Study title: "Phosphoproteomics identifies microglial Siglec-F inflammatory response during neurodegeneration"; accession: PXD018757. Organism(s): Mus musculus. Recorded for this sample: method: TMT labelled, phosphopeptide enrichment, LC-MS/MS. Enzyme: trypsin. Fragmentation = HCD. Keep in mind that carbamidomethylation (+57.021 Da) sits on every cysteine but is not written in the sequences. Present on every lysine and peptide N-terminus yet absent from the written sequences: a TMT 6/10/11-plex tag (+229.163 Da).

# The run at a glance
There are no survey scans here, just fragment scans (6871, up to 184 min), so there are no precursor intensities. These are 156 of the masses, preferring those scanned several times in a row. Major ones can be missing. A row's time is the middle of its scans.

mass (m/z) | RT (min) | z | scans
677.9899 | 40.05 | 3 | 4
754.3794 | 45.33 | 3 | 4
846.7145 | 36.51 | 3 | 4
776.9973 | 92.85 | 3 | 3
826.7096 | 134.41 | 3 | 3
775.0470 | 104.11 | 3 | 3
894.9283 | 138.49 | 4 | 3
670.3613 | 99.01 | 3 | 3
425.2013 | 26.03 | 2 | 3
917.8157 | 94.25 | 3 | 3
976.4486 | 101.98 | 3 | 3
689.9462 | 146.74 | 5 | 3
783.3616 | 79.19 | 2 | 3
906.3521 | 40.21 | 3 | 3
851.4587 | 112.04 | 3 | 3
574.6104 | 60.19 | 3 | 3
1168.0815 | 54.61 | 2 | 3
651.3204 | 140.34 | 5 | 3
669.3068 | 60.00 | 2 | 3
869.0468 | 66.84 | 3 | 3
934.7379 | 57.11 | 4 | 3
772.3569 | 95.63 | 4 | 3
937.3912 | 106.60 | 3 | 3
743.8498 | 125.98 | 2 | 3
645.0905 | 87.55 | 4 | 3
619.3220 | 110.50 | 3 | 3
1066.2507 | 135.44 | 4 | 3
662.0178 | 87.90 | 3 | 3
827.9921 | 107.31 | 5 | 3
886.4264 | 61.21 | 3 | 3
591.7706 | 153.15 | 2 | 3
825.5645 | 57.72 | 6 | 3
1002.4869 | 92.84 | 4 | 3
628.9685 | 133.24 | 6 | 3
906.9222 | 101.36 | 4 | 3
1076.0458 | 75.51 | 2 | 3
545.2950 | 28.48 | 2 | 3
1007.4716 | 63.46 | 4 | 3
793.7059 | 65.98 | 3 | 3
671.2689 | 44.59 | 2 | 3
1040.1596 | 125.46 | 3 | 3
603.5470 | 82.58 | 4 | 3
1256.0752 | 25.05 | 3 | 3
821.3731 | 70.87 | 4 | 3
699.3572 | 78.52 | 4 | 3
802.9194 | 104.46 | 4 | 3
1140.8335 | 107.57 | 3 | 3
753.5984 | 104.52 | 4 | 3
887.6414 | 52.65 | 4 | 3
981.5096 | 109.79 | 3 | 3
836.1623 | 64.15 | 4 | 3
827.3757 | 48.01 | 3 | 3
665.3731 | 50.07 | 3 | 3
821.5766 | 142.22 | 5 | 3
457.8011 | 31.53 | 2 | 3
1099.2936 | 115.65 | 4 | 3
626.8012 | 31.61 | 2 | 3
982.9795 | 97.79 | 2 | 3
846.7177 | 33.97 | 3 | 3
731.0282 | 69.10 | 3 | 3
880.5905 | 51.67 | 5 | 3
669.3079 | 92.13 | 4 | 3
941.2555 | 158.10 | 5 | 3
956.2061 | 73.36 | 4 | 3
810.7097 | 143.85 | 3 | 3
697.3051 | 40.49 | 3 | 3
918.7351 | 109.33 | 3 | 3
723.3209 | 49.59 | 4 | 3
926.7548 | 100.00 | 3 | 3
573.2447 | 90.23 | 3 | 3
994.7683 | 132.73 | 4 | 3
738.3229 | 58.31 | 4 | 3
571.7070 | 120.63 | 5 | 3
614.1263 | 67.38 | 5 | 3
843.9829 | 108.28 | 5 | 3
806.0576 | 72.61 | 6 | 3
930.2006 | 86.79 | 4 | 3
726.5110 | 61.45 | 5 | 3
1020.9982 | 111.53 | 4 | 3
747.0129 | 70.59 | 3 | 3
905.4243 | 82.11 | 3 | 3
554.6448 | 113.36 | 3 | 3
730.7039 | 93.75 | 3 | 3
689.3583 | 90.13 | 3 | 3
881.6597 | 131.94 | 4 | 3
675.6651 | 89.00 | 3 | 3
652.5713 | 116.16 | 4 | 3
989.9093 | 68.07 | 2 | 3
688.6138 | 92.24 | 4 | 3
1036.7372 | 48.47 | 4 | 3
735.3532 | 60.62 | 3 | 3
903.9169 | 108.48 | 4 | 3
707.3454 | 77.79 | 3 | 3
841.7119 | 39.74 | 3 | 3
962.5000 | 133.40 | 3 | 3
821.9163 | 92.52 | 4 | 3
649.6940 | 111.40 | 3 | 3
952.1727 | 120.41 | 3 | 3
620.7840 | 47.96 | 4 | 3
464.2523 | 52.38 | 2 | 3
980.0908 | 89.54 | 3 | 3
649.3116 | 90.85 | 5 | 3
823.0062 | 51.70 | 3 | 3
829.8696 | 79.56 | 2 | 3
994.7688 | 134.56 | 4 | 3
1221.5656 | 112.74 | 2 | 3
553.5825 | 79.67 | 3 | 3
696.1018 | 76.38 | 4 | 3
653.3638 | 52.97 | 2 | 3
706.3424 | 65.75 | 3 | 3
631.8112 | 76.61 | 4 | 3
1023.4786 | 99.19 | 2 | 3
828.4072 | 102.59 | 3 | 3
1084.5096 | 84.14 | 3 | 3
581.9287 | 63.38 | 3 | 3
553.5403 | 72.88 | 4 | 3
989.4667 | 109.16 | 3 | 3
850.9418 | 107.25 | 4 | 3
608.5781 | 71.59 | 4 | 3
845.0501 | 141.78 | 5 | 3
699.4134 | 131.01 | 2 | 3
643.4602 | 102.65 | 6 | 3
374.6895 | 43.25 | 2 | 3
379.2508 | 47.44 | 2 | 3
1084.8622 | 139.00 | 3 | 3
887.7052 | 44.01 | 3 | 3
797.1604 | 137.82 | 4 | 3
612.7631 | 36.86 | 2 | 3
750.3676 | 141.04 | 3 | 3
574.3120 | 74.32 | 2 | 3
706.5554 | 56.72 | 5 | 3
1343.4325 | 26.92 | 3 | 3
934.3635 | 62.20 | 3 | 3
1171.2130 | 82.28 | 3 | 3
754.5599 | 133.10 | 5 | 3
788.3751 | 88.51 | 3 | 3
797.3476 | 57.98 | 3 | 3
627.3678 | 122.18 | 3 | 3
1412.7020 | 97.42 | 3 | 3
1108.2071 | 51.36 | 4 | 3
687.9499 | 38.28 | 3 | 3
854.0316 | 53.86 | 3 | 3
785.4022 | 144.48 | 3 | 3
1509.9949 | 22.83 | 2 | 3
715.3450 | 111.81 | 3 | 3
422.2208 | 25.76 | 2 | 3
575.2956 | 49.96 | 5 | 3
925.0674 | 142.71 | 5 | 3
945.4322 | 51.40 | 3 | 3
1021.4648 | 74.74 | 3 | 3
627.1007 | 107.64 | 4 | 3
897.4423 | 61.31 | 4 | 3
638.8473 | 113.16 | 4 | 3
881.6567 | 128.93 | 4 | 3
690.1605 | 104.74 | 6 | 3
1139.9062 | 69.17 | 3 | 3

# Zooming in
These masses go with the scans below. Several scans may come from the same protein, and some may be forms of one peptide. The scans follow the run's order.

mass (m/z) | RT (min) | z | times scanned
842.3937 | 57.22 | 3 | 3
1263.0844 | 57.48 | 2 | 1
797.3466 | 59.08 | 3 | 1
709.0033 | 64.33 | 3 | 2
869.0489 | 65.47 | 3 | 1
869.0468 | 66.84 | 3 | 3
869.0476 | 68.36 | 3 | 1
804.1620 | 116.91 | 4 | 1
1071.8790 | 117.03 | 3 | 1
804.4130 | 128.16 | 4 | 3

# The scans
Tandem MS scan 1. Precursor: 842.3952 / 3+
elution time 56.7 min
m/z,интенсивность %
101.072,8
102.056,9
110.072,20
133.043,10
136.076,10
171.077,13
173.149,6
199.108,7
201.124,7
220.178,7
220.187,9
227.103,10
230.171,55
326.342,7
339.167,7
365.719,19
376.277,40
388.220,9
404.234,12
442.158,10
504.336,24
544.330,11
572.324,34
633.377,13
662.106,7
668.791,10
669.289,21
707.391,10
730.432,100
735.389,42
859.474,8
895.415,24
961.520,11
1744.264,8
Potential peptides:
1. SSPAYCTS[Phospho]SSDITEPEQK (confidence 30%)
2. SSPAYCTSS[Phospho]SDITEPEQK (confidence 20%)
3. SSPAYCTSSS[Phospho]DITEPEQK (confidence 20%)
4. SSPAYCT[Phospho]SSSDITEPEQK (confidence 15%)
These differ only in where the modification sits.
Explained peaks, assuming the first: [(730.432, "y(4)"), (230.171, "whole tag"), (735.389, "b(5)"), (376.277, "y(1)"), (572.324, "b(4)"), (895.415, "b(6)"), (504.336, "y(2)"), (365.719, "y(4)^2"), (633.377, "y(3)"), (404.234, "b(2)"), (544.330, "a(4)"), (707.391, "a(5)"), (136.076, "immonium Y"), (227.103, "int. EP"), (133.043, "immonium C(cam)"), (102.056, "immonium E"), (101.072, "immonium Q"), (859.474, "y(5)"), (199.108, "int. EP-28")]

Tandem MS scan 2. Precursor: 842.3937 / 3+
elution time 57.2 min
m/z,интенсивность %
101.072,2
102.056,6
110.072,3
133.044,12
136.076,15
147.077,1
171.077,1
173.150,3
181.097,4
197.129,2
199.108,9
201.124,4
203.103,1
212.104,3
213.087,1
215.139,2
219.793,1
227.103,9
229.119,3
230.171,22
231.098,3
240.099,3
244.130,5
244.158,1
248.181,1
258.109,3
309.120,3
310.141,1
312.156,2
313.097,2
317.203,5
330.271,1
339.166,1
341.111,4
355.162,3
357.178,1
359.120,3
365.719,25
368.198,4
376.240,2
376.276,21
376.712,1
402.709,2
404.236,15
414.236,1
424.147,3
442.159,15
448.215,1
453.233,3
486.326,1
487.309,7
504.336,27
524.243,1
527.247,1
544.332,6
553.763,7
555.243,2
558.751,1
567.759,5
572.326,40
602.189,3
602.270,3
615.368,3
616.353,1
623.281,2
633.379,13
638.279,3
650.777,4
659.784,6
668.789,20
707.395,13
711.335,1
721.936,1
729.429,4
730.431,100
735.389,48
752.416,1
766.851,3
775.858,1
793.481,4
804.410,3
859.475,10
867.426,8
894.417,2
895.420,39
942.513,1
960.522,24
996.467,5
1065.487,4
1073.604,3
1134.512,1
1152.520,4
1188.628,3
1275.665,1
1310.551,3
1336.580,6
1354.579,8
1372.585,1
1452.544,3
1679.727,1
Potential peptides:
1. SSPAYCTS[Phospho]SSDITEPEQK (confidence 65%)
2. SSPAYCTSS[Phospho]SDITEPEQK (confidence 30%)
These differ only in where the modification sits.
Explained peaks, assuming the first: [(730.431, "y(4)"), (735.389, "b(5)"), (572.326, "b(4)"), (895.420, "b(6)"), (504.336, "y(2)"), (365.719, "y(4)^2"), (960.522, "y(6)"), (230.171, "whole tag"), (376.276, "y(1)"), (404.236, "b(2)"), (136.076, "immonium Y"), (707.395, "a(5)"), (633.379, "y(3)"), (133.044, "immonium C(cam)"), (859.475, "y(5)"), (227.103, "int. EP"), (199.108, "int. EP-28"), (867.426, "a(6)"), (1354.579, "b(11)-98"), (487.309, "y(2)-17"), (102.056, "immonium E"), (544.332, "a(4)"), (996.467, "b(7)"), (317.203, "b(1)"), (201.124, "int. DI-28"), (1065.487, "b(8)-98"), (1152.520, "b(9)-98"), (1073.604, "y(7)"), (231.098, "int. TE"), (1188.628, "y(8)"), (355.162, "int. PEQ"), (240.099, "int. EQ-18"), (258.109, "int. EQ"), (229.119, "int. DI"), (615.368, "y(3)-18"), (215.139, "int. IT"), (197.129, "int. IT-18"), (376.240, "a(2)"), (101.072, "immonium Q"), (486.326, "y(2)-18"), (942.513, "y(6)-18"), (203.103, "int. TE-28"), (244.158, "y(2)-17^2"), (616.353, "y(3)-17"), (213.087, "int. TE-18"), (1275.665, "y(9)")]

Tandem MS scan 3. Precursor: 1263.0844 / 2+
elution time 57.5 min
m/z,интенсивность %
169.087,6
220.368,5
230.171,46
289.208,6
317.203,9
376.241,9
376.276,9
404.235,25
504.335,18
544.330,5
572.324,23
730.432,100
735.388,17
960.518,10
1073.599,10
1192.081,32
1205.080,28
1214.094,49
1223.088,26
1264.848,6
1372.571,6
Potential peptides:
1. SSPAYCTSS[Phospho]SDITEPEQK (confidence 25%)
2. SSPAYCTSSS[Phospho]DITEPEQK (confidence 25%)
3. SSPAYCTS[Phospho]SSDITEPEQK (confidence 25%)
4. SSPAYCT[Phospho]SSSDITEPEQK (confidence 20%)
These differ only in where the modification sits.
Explained peaks, assuming the first: [(730.432, "y(4)"), (1214.094, "parent-98^2"), (230.171, "whole tag"), (404.235, "b(2)"), (572.324, "b(4)"), (504.335, "y(2)"), (735.388, "b(5)"), (960.518, "y(6)"), (1073.599, "y(7)"), (376.276, "y(1)"), (376.241, "a(2)"), (317.203, "b(1)"), (289.208, "a(1)"), (544.330, "a(4)")]

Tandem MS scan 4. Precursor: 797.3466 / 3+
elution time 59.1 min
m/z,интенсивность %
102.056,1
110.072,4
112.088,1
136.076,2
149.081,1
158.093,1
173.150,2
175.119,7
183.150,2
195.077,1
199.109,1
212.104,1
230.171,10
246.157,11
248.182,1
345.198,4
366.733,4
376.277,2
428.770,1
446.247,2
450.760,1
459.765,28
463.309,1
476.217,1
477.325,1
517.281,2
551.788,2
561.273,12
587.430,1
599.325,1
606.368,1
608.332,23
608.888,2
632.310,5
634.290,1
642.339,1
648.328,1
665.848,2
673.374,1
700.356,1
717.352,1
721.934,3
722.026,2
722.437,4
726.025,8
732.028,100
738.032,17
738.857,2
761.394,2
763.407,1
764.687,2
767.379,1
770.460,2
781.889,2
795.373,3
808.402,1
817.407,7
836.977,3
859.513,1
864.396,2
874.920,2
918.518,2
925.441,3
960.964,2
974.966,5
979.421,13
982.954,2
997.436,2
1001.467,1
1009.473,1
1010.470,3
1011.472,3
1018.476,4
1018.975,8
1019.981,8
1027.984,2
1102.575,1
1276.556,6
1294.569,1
Potential peptides:
1. DTDAYS[Phospho]DLS[Phospho]DGEKEAR (confidence 99%)
Explained peaks: [(459.765, "y(6)^2"), (608.332, "y(9)-98^2"), (979.421, "b(7)-98"), (561.273, "b(3)"), (246.157, "y(2)"), (230.171, "whole tag"), (175.119, "y(1)"), (632.310, "b(4)"), (345.198, "b(1)"), (366.733, "y(4)^2"), (795.373, "b(5)"), (136.076, "immonium Y"), (551.788, "y(8)-98^2"), (665.848, "y(10)-98^2"), (517.281, "y(7)^2"), (864.396, "b(6)-98"), (918.518, "y(6)"), (446.247, "b(2)"), (764.687, "parent-98^3"), (112.088, "immonium R-17"), (158.093, "y(1)-17"), (102.056, "immonium E"), (767.379, "a(5)"), (450.760, "y(6)-18^2"), (673.374, "int. GEKE"), (1102.575, "y(8)-98")]

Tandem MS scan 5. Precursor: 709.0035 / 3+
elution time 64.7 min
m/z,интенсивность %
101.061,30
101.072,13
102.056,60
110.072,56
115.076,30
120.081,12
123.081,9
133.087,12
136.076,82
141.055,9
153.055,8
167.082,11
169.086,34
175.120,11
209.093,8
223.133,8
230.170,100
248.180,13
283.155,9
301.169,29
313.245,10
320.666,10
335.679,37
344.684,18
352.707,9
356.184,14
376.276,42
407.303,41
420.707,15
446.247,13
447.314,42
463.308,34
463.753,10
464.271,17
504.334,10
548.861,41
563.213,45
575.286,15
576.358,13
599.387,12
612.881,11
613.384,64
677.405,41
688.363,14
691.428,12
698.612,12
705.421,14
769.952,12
Potential peptides:
1. FSHSY[Phospho]LSDSDTEAK (confidence 70%)
2. FSHSYLS[Phospho]DSDTEAK (confidence 15%)
3. FSHSYLSDS[Phospho]DTEAK (confidence 10%)
These differ only in where the modification sits.
Explained peaks, assuming the first: [(230.170, "whole tag"), (136.076, "immonium Y"), (102.056, "immonium E"), (110.072, "immonium H"), (447.314, "y(2)"), (376.276, "y(1)"), (677.405, "y(4)"), (335.679, "b(4)-18^2"), (301.169, "b(3)^2"), (344.684, "b(4)^2"), (464.271, "b(2)"), (688.363, "b(4)"), (576.358, "y(3)"), (120.081, "immonium F")]

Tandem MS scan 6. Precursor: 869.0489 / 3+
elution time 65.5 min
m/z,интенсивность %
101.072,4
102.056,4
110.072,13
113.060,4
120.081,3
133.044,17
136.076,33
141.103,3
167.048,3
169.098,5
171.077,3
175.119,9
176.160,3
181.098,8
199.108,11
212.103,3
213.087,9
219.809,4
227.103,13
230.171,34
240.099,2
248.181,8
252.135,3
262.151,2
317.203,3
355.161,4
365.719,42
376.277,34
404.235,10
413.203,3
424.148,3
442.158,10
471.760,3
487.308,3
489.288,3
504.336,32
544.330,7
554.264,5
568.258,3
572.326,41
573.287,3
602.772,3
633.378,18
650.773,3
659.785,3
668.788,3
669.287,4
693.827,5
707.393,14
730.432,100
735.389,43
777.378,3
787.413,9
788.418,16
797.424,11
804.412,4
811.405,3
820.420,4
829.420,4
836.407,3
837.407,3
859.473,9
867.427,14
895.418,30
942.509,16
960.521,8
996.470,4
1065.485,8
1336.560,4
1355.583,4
Potential peptides:
1. SSPAYCTS[Phospho]SS[Phospho]DITEPEQK (confidence 25%)
2. SSPAYCTS[Phospho]S[Phospho]SDITEPEQK (confidence 20%)
3. SSPAYCTS[Phospho]SSDIT[Phospho]EPEQK (confidence 15%)
4. SSPAYCTSS[Phospho]S[Phospho]DITEPEQK (confidence 10%)
These differ only in where the modification sits.
Explained peaks, assuming the first: [(730.432, "y(4)"), (735.389, "b(5)"), (365.719, "y(4)^2"), (572.326, "b(4)"), (230.171, "whole tag"), (376.277, "y(1)"), (136.076, "immonium Y"), (504.336, "y(2)"), (895.418, "b(6)"), (633.378, "y(3)"), (133.044, "immonium C(cam)"), (942.509, "y(6)-18"), (867.427, "a(6)"), (707.393, "a(5)"), (227.103, "int. EP"), (199.108, "int. EP-28"), (404.235, "b(2)"), (859.473, "y(5)"), (960.521, "y(6)"), (1065.485, "b(8)-98"), (544.330, "a(4)"), (169.098, "int. PA"), (102.056, "immonium E"), (101.072, "immonium Q"), (355.161, "int. PEQ"), (996.470, "b(7)"), (471.760, "y(6)-18^2"), (141.103, "int. PA-28"), (487.308, "y(2)-17"), (317.203, "b(1)")]

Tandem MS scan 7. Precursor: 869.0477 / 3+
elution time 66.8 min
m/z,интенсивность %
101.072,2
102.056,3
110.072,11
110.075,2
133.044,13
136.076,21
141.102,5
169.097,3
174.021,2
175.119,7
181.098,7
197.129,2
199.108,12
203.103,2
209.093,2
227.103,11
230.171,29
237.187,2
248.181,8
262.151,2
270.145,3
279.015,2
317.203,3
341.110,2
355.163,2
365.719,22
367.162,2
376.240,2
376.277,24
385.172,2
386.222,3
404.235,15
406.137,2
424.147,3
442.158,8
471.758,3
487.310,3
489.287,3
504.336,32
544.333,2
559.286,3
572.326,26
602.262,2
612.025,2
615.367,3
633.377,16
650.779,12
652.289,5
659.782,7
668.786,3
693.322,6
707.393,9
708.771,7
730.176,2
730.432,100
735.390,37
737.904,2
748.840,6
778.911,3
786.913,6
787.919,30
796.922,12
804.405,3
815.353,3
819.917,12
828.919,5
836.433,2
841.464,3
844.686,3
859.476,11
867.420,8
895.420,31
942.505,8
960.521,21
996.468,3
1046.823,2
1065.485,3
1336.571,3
Potential peptides:
1. SSPAYCTS[Phospho]SS[Phospho]DITEPEQK (confidence 35%)
2. SSPAYCTS[Phospho]S[Phospho]SDITEPEQK (confidence 30%)
3. SSPAYCTSS[Phospho]S[Phospho]DITEPEQK (confidence 20%)
These differ only in where the modification sits.
Explained peaks, assuming the first: [(730.432, "y(4)"), (735.390, "b(5)"), (504.336, "y(2)"), (895.420, "b(6)"), (230.171, "whole tag"), (572.326, "b(4)"), (376.277, "y(1)"), (365.719, "y(4)^2"), (136.076, "immonium Y"), (960.521, "y(6)"), (633.377, "y(3)"), (404.235, "b(2)"), (133.044, "immonium C(cam)"), (199.108, "int. EP-28"), (859.476, "y(5)"), (227.103, "int. EP"), (707.393, "a(5)"), (867.420, "a(6)"), (942.505, "y(6)-18"), (141.102, "int. PA-28"), (102.056, "immonium E"), (1065.485, "b(8)-98"), (841.464, "y(5)-18"), (487.310, "y(2)-17"), (615.367, "y(3)-18"), (996.468, "b(7)"), (317.203, "b(1)"), (169.097, "int. PA"), (386.222, "b(2)-18"), (471.758, "y(6)-18^2"), (544.333, "a(4)"), (376.240, "a(2)"), (101.072, "immonium Q"), (209.093, "int. EP-18"), (355.163, "int. PEQ")]

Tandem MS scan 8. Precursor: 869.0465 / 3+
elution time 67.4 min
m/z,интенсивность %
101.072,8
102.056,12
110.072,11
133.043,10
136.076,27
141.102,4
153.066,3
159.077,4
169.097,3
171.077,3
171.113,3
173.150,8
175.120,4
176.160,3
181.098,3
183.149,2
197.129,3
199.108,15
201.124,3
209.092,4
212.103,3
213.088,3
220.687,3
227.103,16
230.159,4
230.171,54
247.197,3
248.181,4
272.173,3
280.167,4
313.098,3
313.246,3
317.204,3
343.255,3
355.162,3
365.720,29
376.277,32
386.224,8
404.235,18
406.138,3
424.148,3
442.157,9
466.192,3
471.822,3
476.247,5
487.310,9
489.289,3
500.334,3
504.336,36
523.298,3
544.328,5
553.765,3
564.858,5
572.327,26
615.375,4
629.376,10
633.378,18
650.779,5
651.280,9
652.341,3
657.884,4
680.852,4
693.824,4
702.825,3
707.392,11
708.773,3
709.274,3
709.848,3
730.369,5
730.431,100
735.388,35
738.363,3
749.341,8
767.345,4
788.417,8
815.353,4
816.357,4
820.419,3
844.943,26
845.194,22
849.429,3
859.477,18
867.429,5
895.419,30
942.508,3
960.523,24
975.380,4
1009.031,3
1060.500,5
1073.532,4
Potential peptides:
1. SSPAYCTS[Phospho]SS[Phospho]DITEPEQK (confidence 25%)
2. SSPAYCTS[Phospho]S[Phospho]SDITEPEQK (confidence 20%)
3. SSPAYCTSS[Phospho]S[Phospho]DITEPEQK (confidence 15%)
4. SSPAYCT[Phospho]S[Phospho]SSDITEPEQK (confidence 10%)
These differ only in where the modification sits.
Explained peaks, assuming the first: [(730.431, "y(4)"), (230.171, "whole tag"), (504.336, "y(2)"), (735.388, "b(5)"), (376.277, "y(1)"), (895.419, "b(6)"), (365.720, "y(4)^2"), (136.076, "immonium Y"), (572.327, "b(4)"), (960.523, "y(6)"), (633.378, "y(3)"), (404.235, "b(2)"), (859.477, "y(5)"), (227.103, "int. EP"), (199.108, "int. EP-28"), (102.056, "immonium E"), (707.392, "a(5)"), (133.043, "immonium C(cam)"), (487.310, "y(2)-17"), (386.224, "b(2)-18"), (101.072, "immonium Q"), (544.328, "a(4)"), (867.429, "a(6)"), (209.092, "int. EP-18"), (141.102, "int. PA-28"), (169.097, "int. PA"), (317.204, "b(1)"), (942.508, "y(6)-18"), (355.162, "int. PEQ")]

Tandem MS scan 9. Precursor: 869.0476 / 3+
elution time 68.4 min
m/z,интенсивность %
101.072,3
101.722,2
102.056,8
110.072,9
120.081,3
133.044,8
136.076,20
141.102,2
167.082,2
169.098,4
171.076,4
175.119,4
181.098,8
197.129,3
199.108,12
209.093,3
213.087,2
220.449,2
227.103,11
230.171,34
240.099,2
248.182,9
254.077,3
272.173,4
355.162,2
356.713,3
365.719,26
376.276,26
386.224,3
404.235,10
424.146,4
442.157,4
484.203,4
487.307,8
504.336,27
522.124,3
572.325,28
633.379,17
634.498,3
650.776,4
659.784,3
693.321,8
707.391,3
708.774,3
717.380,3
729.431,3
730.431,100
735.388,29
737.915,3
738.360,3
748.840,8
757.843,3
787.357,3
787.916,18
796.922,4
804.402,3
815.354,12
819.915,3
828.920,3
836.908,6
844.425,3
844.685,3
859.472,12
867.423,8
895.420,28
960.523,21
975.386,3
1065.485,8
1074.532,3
Potential peptides:
1. SSPAYCTS[Phospho]SS[Phospho]DITEPEQK (confidence 30%)
2. SSPAYCTS[Phospho]S[Phospho]SDITEPEQK (confidence 25%)
3. SSPAYCT[Phospho]SSS[Phospho]DITEPEQK (confidence 15%)
4. SSPAYCT[Phospho]SS[Phospho]SDITEPEQK (confidence 15%)
These differ only in where the modification sits.
Explained peaks, assuming the first: [(730.431, "y(4)"), (230.171, "whole tag"), (735.388, "b(5)"), (572.325, "b(4)"), (895.420, "b(6)"), (504.336, "y(2)"), (376.276, "y(1)"), (365.719, "y(4)^2"), (960.523, "y(6)"), (136.076, "immonium Y"), (633.379, "y(3)"), (199.108, "int. EP-28"), (859.472, "y(5)"), (227.103, "int. EP"), (404.235, "b(2)"), (487.307, "y(2)-17"), (102.056, "immonium E"), (1065.485, "b(8)-98"), (133.044, "immonium C(cam)"), (867.423, "a(6)"), (484.203, "int. EPEQ"), (169.098, "int. PA"), (386.224, "b(2)-18"), (707.391, "a(5)"), (101.072, "immonium Q"), (717.380, "b(5)-18"), (209.093, "int. EP-18"), (356.713, "y(4)-18^2"), (355.162, "int. PEQ"), (141.102, "int. PA-28")]

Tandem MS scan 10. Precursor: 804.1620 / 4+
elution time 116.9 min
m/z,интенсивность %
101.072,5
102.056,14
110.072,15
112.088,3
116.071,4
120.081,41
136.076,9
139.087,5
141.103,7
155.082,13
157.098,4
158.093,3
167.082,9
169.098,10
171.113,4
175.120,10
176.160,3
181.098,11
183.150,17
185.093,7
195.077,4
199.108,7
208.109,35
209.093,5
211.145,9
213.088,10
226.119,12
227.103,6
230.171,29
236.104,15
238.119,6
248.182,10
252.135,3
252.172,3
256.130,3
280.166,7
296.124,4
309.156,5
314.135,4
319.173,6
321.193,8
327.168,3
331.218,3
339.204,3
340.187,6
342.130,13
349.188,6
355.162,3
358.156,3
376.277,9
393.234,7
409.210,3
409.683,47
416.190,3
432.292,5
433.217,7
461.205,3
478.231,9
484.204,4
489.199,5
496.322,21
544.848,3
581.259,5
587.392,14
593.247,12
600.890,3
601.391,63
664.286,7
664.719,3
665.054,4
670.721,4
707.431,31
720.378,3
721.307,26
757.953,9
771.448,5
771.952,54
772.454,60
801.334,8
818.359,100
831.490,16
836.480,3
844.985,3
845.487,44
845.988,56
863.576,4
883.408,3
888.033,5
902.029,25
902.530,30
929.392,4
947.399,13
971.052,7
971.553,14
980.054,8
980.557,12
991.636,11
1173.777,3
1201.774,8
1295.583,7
Potential peptides:
1. YIKQPLPDEFLSS[Phospho]PLEPGACNGSR (confidence 80%)
2. YIKQPLPDEFLS[Phospho]SPLEPGACNGSR (confidence 20%)
These differ only in where the modification sits.
Explained peaks, assuming the first: [(818.359, "y(8)"), (601.391, "b(6)^2"), (772.454, "b(9)^2 13C"), (845.988, "b(10)^2 13C"), (771.952, "b(9)^2"), (409.683, "y(8)^2"), (845.487, "b(10)^2"), (120.081, "immonium F"), (208.109, "y(4)-18^2"), (707.431, "b(8)^2"), (902.530, "b(11)^2 13C"), (230.171, "whole tag"), (721.307, "y(7)"), (902.029, "b(11)^2"), (496.322, "b(4)^2"), (183.150, "int. PL-28"), (102.056, "immonium E"), (342.130, "int. PDE"), (947.399, "y(9)"), (155.082, "int. PG"), (593.247, "y(5)"), (980.557, "b(13)-98^2 13C"), (226.119, "int. QP"), (991.636, "b(4)"), (175.120, "y(1)"), (213.088, "int. PD"), (136.076, "immonium Y"), (211.145, "int. PL"), (1201.774, "b(6)"), (801.334, "y(8)-17"), (980.054, "b(13)-98^2"), (433.217, "y(4)"), (664.286, "y(6)"), (393.234, "b(1)"), (185.093, "int. PD-28"), (199.108, "int. EP-28"), (227.103, "int. EP"), (319.173, "y(3)"), (340.187, "int. PLE"), (209.093, "int. EP-18"), (489.199, "int. PDEF"), (432.292, "b(3)^2"), (101.072, "immonium Q"), (863.576, "b(3)"), (929.392, "y(9)-18"), (355.162, "int. EPGA"), (544.848, "b(5)^2"), (1173.777, "a(6)"), (112.088, "immonium R-17"), (339.204, "int. QPL"), (416.190, "y(4)-17"), (158.093, "y(1)-17"), (836.480, "b(10)-18^2")]

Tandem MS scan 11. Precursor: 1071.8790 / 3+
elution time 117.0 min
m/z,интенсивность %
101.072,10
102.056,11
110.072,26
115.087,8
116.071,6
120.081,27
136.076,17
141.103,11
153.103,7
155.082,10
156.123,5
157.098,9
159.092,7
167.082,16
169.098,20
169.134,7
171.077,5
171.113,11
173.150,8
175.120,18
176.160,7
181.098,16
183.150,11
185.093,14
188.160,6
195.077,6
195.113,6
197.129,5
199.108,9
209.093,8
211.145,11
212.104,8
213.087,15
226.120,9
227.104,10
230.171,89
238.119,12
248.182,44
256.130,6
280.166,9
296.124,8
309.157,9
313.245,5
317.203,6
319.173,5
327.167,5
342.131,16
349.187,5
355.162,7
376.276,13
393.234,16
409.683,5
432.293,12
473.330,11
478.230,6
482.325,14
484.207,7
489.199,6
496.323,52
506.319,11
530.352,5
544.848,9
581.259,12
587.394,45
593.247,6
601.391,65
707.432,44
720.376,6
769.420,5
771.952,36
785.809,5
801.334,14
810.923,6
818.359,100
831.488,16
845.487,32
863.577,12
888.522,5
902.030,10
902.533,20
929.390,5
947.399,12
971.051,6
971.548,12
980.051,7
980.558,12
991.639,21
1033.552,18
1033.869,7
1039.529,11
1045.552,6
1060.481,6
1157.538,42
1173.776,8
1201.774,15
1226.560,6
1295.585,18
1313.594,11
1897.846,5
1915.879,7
Potential peptides:
1. YIKQPLPDEFLSS[Phospho]PLEPGACNGSR (confidence 95%)
Explained peaks: [(818.359, "y(8)"), (230.171, "whole tag"), (601.391, "b(6)^2"), (496.323, "b(4)^2"), (707.432, "b(8)^2"), (1157.538, "y(11)"), (771.952, "b(9)^2"), (845.487, "b(10)^2"), (120.081, "immonium F"), (991.639, "b(4)"), (902.533, "b(11)^2 13C"), (175.120, "y(1)"), (136.076, "immonium Y"), (342.131, "int. PDE"), (393.234, "b(1)"), (1201.774, "b(6)"), (213.087, "int. PD"), (185.093, "int. PD-28"), (801.334, "y(8)-17"), (863.577, "b(3)"), (947.399, "y(9)"), (432.293, "b(3)^2"), (980.558, "b(13)-98^2 13C"), (211.145, "int. PL"), (102.056, "immonium E"), (506.319, "b(2)"), (183.150, "int. PL-28"), (1313.594, "y(13)-98"), (155.082, "int. PG"), (902.030, "b(11)^2"), (101.072, "immonium Q"), (227.104, "int. EP"), (226.120, "int. QP"), (544.848, "b(5)^2"), (199.108, "int. EP-28"), (1173.776, "a(6)"), (209.093, "int. EP-18"), (980.051, "b(13)-98^2"), (355.162, "int. EPGA"), (489.199, "int. PDEF"), (1060.481, "y(10)"), (1226.560, "y(12)-98"), (593.247, "y(5)"), (409.683, "y(8)^2"), (319.173, "y(3)"), (929.390, "y(9)-18")]

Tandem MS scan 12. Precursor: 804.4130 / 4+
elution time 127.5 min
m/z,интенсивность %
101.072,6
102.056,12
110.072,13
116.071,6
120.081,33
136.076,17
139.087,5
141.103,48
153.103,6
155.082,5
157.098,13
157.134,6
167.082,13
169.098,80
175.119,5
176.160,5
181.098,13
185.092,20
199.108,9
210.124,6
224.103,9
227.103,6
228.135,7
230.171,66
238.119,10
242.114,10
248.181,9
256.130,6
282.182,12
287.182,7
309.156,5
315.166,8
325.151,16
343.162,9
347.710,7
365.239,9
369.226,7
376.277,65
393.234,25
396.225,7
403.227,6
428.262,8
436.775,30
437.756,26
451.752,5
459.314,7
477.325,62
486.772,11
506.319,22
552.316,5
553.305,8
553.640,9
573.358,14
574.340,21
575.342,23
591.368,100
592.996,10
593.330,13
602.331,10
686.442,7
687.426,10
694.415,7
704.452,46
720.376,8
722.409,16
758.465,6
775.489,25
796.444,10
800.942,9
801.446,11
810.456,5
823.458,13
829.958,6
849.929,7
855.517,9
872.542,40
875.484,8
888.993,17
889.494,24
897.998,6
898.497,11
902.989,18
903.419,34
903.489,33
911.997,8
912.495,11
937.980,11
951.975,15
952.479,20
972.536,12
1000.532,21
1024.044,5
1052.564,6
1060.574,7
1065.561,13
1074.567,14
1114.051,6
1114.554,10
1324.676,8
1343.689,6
Potential peptides:
1. YLS[Phospho]FT[Phospho]PPEKDGFPSGTPALNTK (confidence 70%)
2. YLS[Phospho]FTPPEKDGFPSGT[Phospho]PALNTK (confidence 15%)
3. YLS[Phospho]FTPPEKDGFPS[Phospho]GTPALNTK (confidence 15%)
These differ only in where the modification sits.
Explained peaks, assuming the first: [(591.368, "y(3)"), (169.098, "int. PA"), (230.171, "whole tag"), (376.277, "y(1)"), (477.325, "y(2)"), (141.103, "int. PA-28"), (704.452, "y(4)"), (872.542, "y(6)"), (903.419, "b(5)-98"), (120.081, "immonium F"), (436.775, "y(6)^2"), (775.489, "y(5)"), (393.234, "b(1)"), (575.342, "b(3)-98"), (506.319, "b(2)"), (574.340, "y(3)-17"), (952.479, "b(12)-98^2 13C"), (185.092, "int. PS"), (136.076, "immonium Y"), (722.409, "b(4)-98"), (951.975, "b(12)-98^2"), (573.358, "y(3)-18"), (181.098, "int. TP-18"), (157.098, "int. PS-28"), (167.082, "int. PS-18"), (282.182, "int. PAL"), (102.056, "immonium E"), (602.331, "int. EKD"), (796.444, "int. PPEKD"), (687.426, "y(4)-17"), (242.114, "int. PSG"), (238.119, "int. GTP-18"), (224.103, "int. PSG-18"), (343.162, "int. PSGT"), (199.108, "int. TP"), (365.239, "a(1)"), (855.517, "y(6)-17"), (428.262, "y(6)-17^2"), (849.929, "b(10)-98^2"), (459.314, "y(2)-18"), (396.225, "int. PALN"), (228.135, "int. LN"), (686.442, "y(4)-18"), (287.182, "y(3)-18^2"), (758.465, "y(5)-17"), (227.103, "int. PE"), (256.130, "int. GTP")]

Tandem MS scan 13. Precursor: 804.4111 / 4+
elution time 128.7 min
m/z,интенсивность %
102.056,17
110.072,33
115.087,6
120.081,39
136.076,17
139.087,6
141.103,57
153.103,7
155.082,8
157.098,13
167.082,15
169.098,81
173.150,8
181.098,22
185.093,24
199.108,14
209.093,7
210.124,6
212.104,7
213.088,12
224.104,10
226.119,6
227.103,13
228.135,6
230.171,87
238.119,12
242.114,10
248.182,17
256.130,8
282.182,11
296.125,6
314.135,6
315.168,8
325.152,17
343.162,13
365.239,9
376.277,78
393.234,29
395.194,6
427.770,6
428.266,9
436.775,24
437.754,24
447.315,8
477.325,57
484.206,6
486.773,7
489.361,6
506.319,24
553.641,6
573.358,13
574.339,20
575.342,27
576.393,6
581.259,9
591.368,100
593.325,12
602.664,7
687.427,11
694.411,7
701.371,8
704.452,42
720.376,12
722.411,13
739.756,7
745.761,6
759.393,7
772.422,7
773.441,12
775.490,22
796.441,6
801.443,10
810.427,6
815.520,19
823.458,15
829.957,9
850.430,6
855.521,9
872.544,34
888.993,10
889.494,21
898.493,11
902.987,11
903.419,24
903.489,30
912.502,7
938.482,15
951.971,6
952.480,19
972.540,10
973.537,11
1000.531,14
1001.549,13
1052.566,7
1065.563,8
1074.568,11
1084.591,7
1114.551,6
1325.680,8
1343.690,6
Potential peptides:
1. YLS[Phospho]FT[Phospho]PPEKDGFPSGTPALNTK (confidence 45%)
2. YLS[Phospho]FTPPEKDGFPSGT[Phospho]PALNTK (confidence 25%)
3. YLS[Phospho]FTPPEKDGFPS[Phospho]GTPALNTK (confidence 25%)
These differ only in where the modification sits.
Explained peaks, assuming the first: [(591.368, "y(3)"), (230.171, "whole tag"), (376.277, "y(1)"), (477.325, "y(2)"), (704.452, "y(4)"), (120.081, "immonium F"), (872.544, "y(6)"), (393.234, "b(1)"), (575.342, "b(3)-98"), (436.775, "y(6)^2"), (903.419, "b(5)-98"), (506.319, "b(2)"), (775.490, "y(5)"), (574.339, "y(3)-17"), (136.076, "immonium Y"), (102.056, "immonium E"), (722.411, "b(4)-98"), (1001.549, "y(15)-18^2"), (343.162, "int. PSGT"), (573.358, "y(3)-18"), (238.119, "int. GTP-18"), (282.182, "int. PAL"), (687.427, "y(4)-17"), (242.114, "int. PSG"), (224.104, "int. PSG-18"), (855.521, "y(6)-17"), (428.266, "y(6)-17^2"), (365.239, "a(1)"), (256.130, "int. GTP"), (951.971, "b(12)-98^2"), (796.441, "int. PPEKD"), (427.770, "y(6)-18^2")]

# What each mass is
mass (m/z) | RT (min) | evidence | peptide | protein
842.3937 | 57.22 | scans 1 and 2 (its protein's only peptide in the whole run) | SSPAYCTS[Phospho]SSDITEPEQK (site uncertain) | Syngap1 (rests on one peptide)
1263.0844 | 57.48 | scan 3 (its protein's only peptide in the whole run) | SSPAYCTSS[Phospho]SDITEPEQK (site uncertain) | Syngap1 (rests on one peptide)
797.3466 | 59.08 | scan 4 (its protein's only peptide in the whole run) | DTDAYS[Phospho]DLS[Phospho]DGEKEAR | Fam131b (rests on one peptide)
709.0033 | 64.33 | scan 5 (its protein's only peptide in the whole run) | FSHSY[Phospho]LSDSDTEAK (site uncertain) | Myo18a (rests on one peptide)
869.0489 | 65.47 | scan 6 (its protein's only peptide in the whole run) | SSPAYCTS[Phospho]SS[Phospho]DITEPEQK (only a guess) | Syngap1, if the peptide is right (rests on one peptide)
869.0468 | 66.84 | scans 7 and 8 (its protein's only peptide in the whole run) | SSPAYCTS[Phospho]SS[Phospho]DITEPEQK (site uncertain) | Syngap1 (rests on one peptide)
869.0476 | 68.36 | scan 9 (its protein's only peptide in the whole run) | SSPAYCTS[Phospho]SS[Phospho]DITEPEQK (site uncertain) | Syngap1 (rests on one peptide)
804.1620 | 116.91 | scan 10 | YIKQPLPDEFLSS[Phospho]PLEPGACNGSR (site uncertain) | Usp4
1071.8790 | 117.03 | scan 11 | YIKQPLPDEFLSS[Phospho]PLEPGACNGSR | Usp4
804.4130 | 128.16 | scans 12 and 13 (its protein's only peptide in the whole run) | YLS[Phospho]FT[Phospho]PPEKDGFPSGTPALNTK (site uncertain) | Pak2 (rests on one peptide)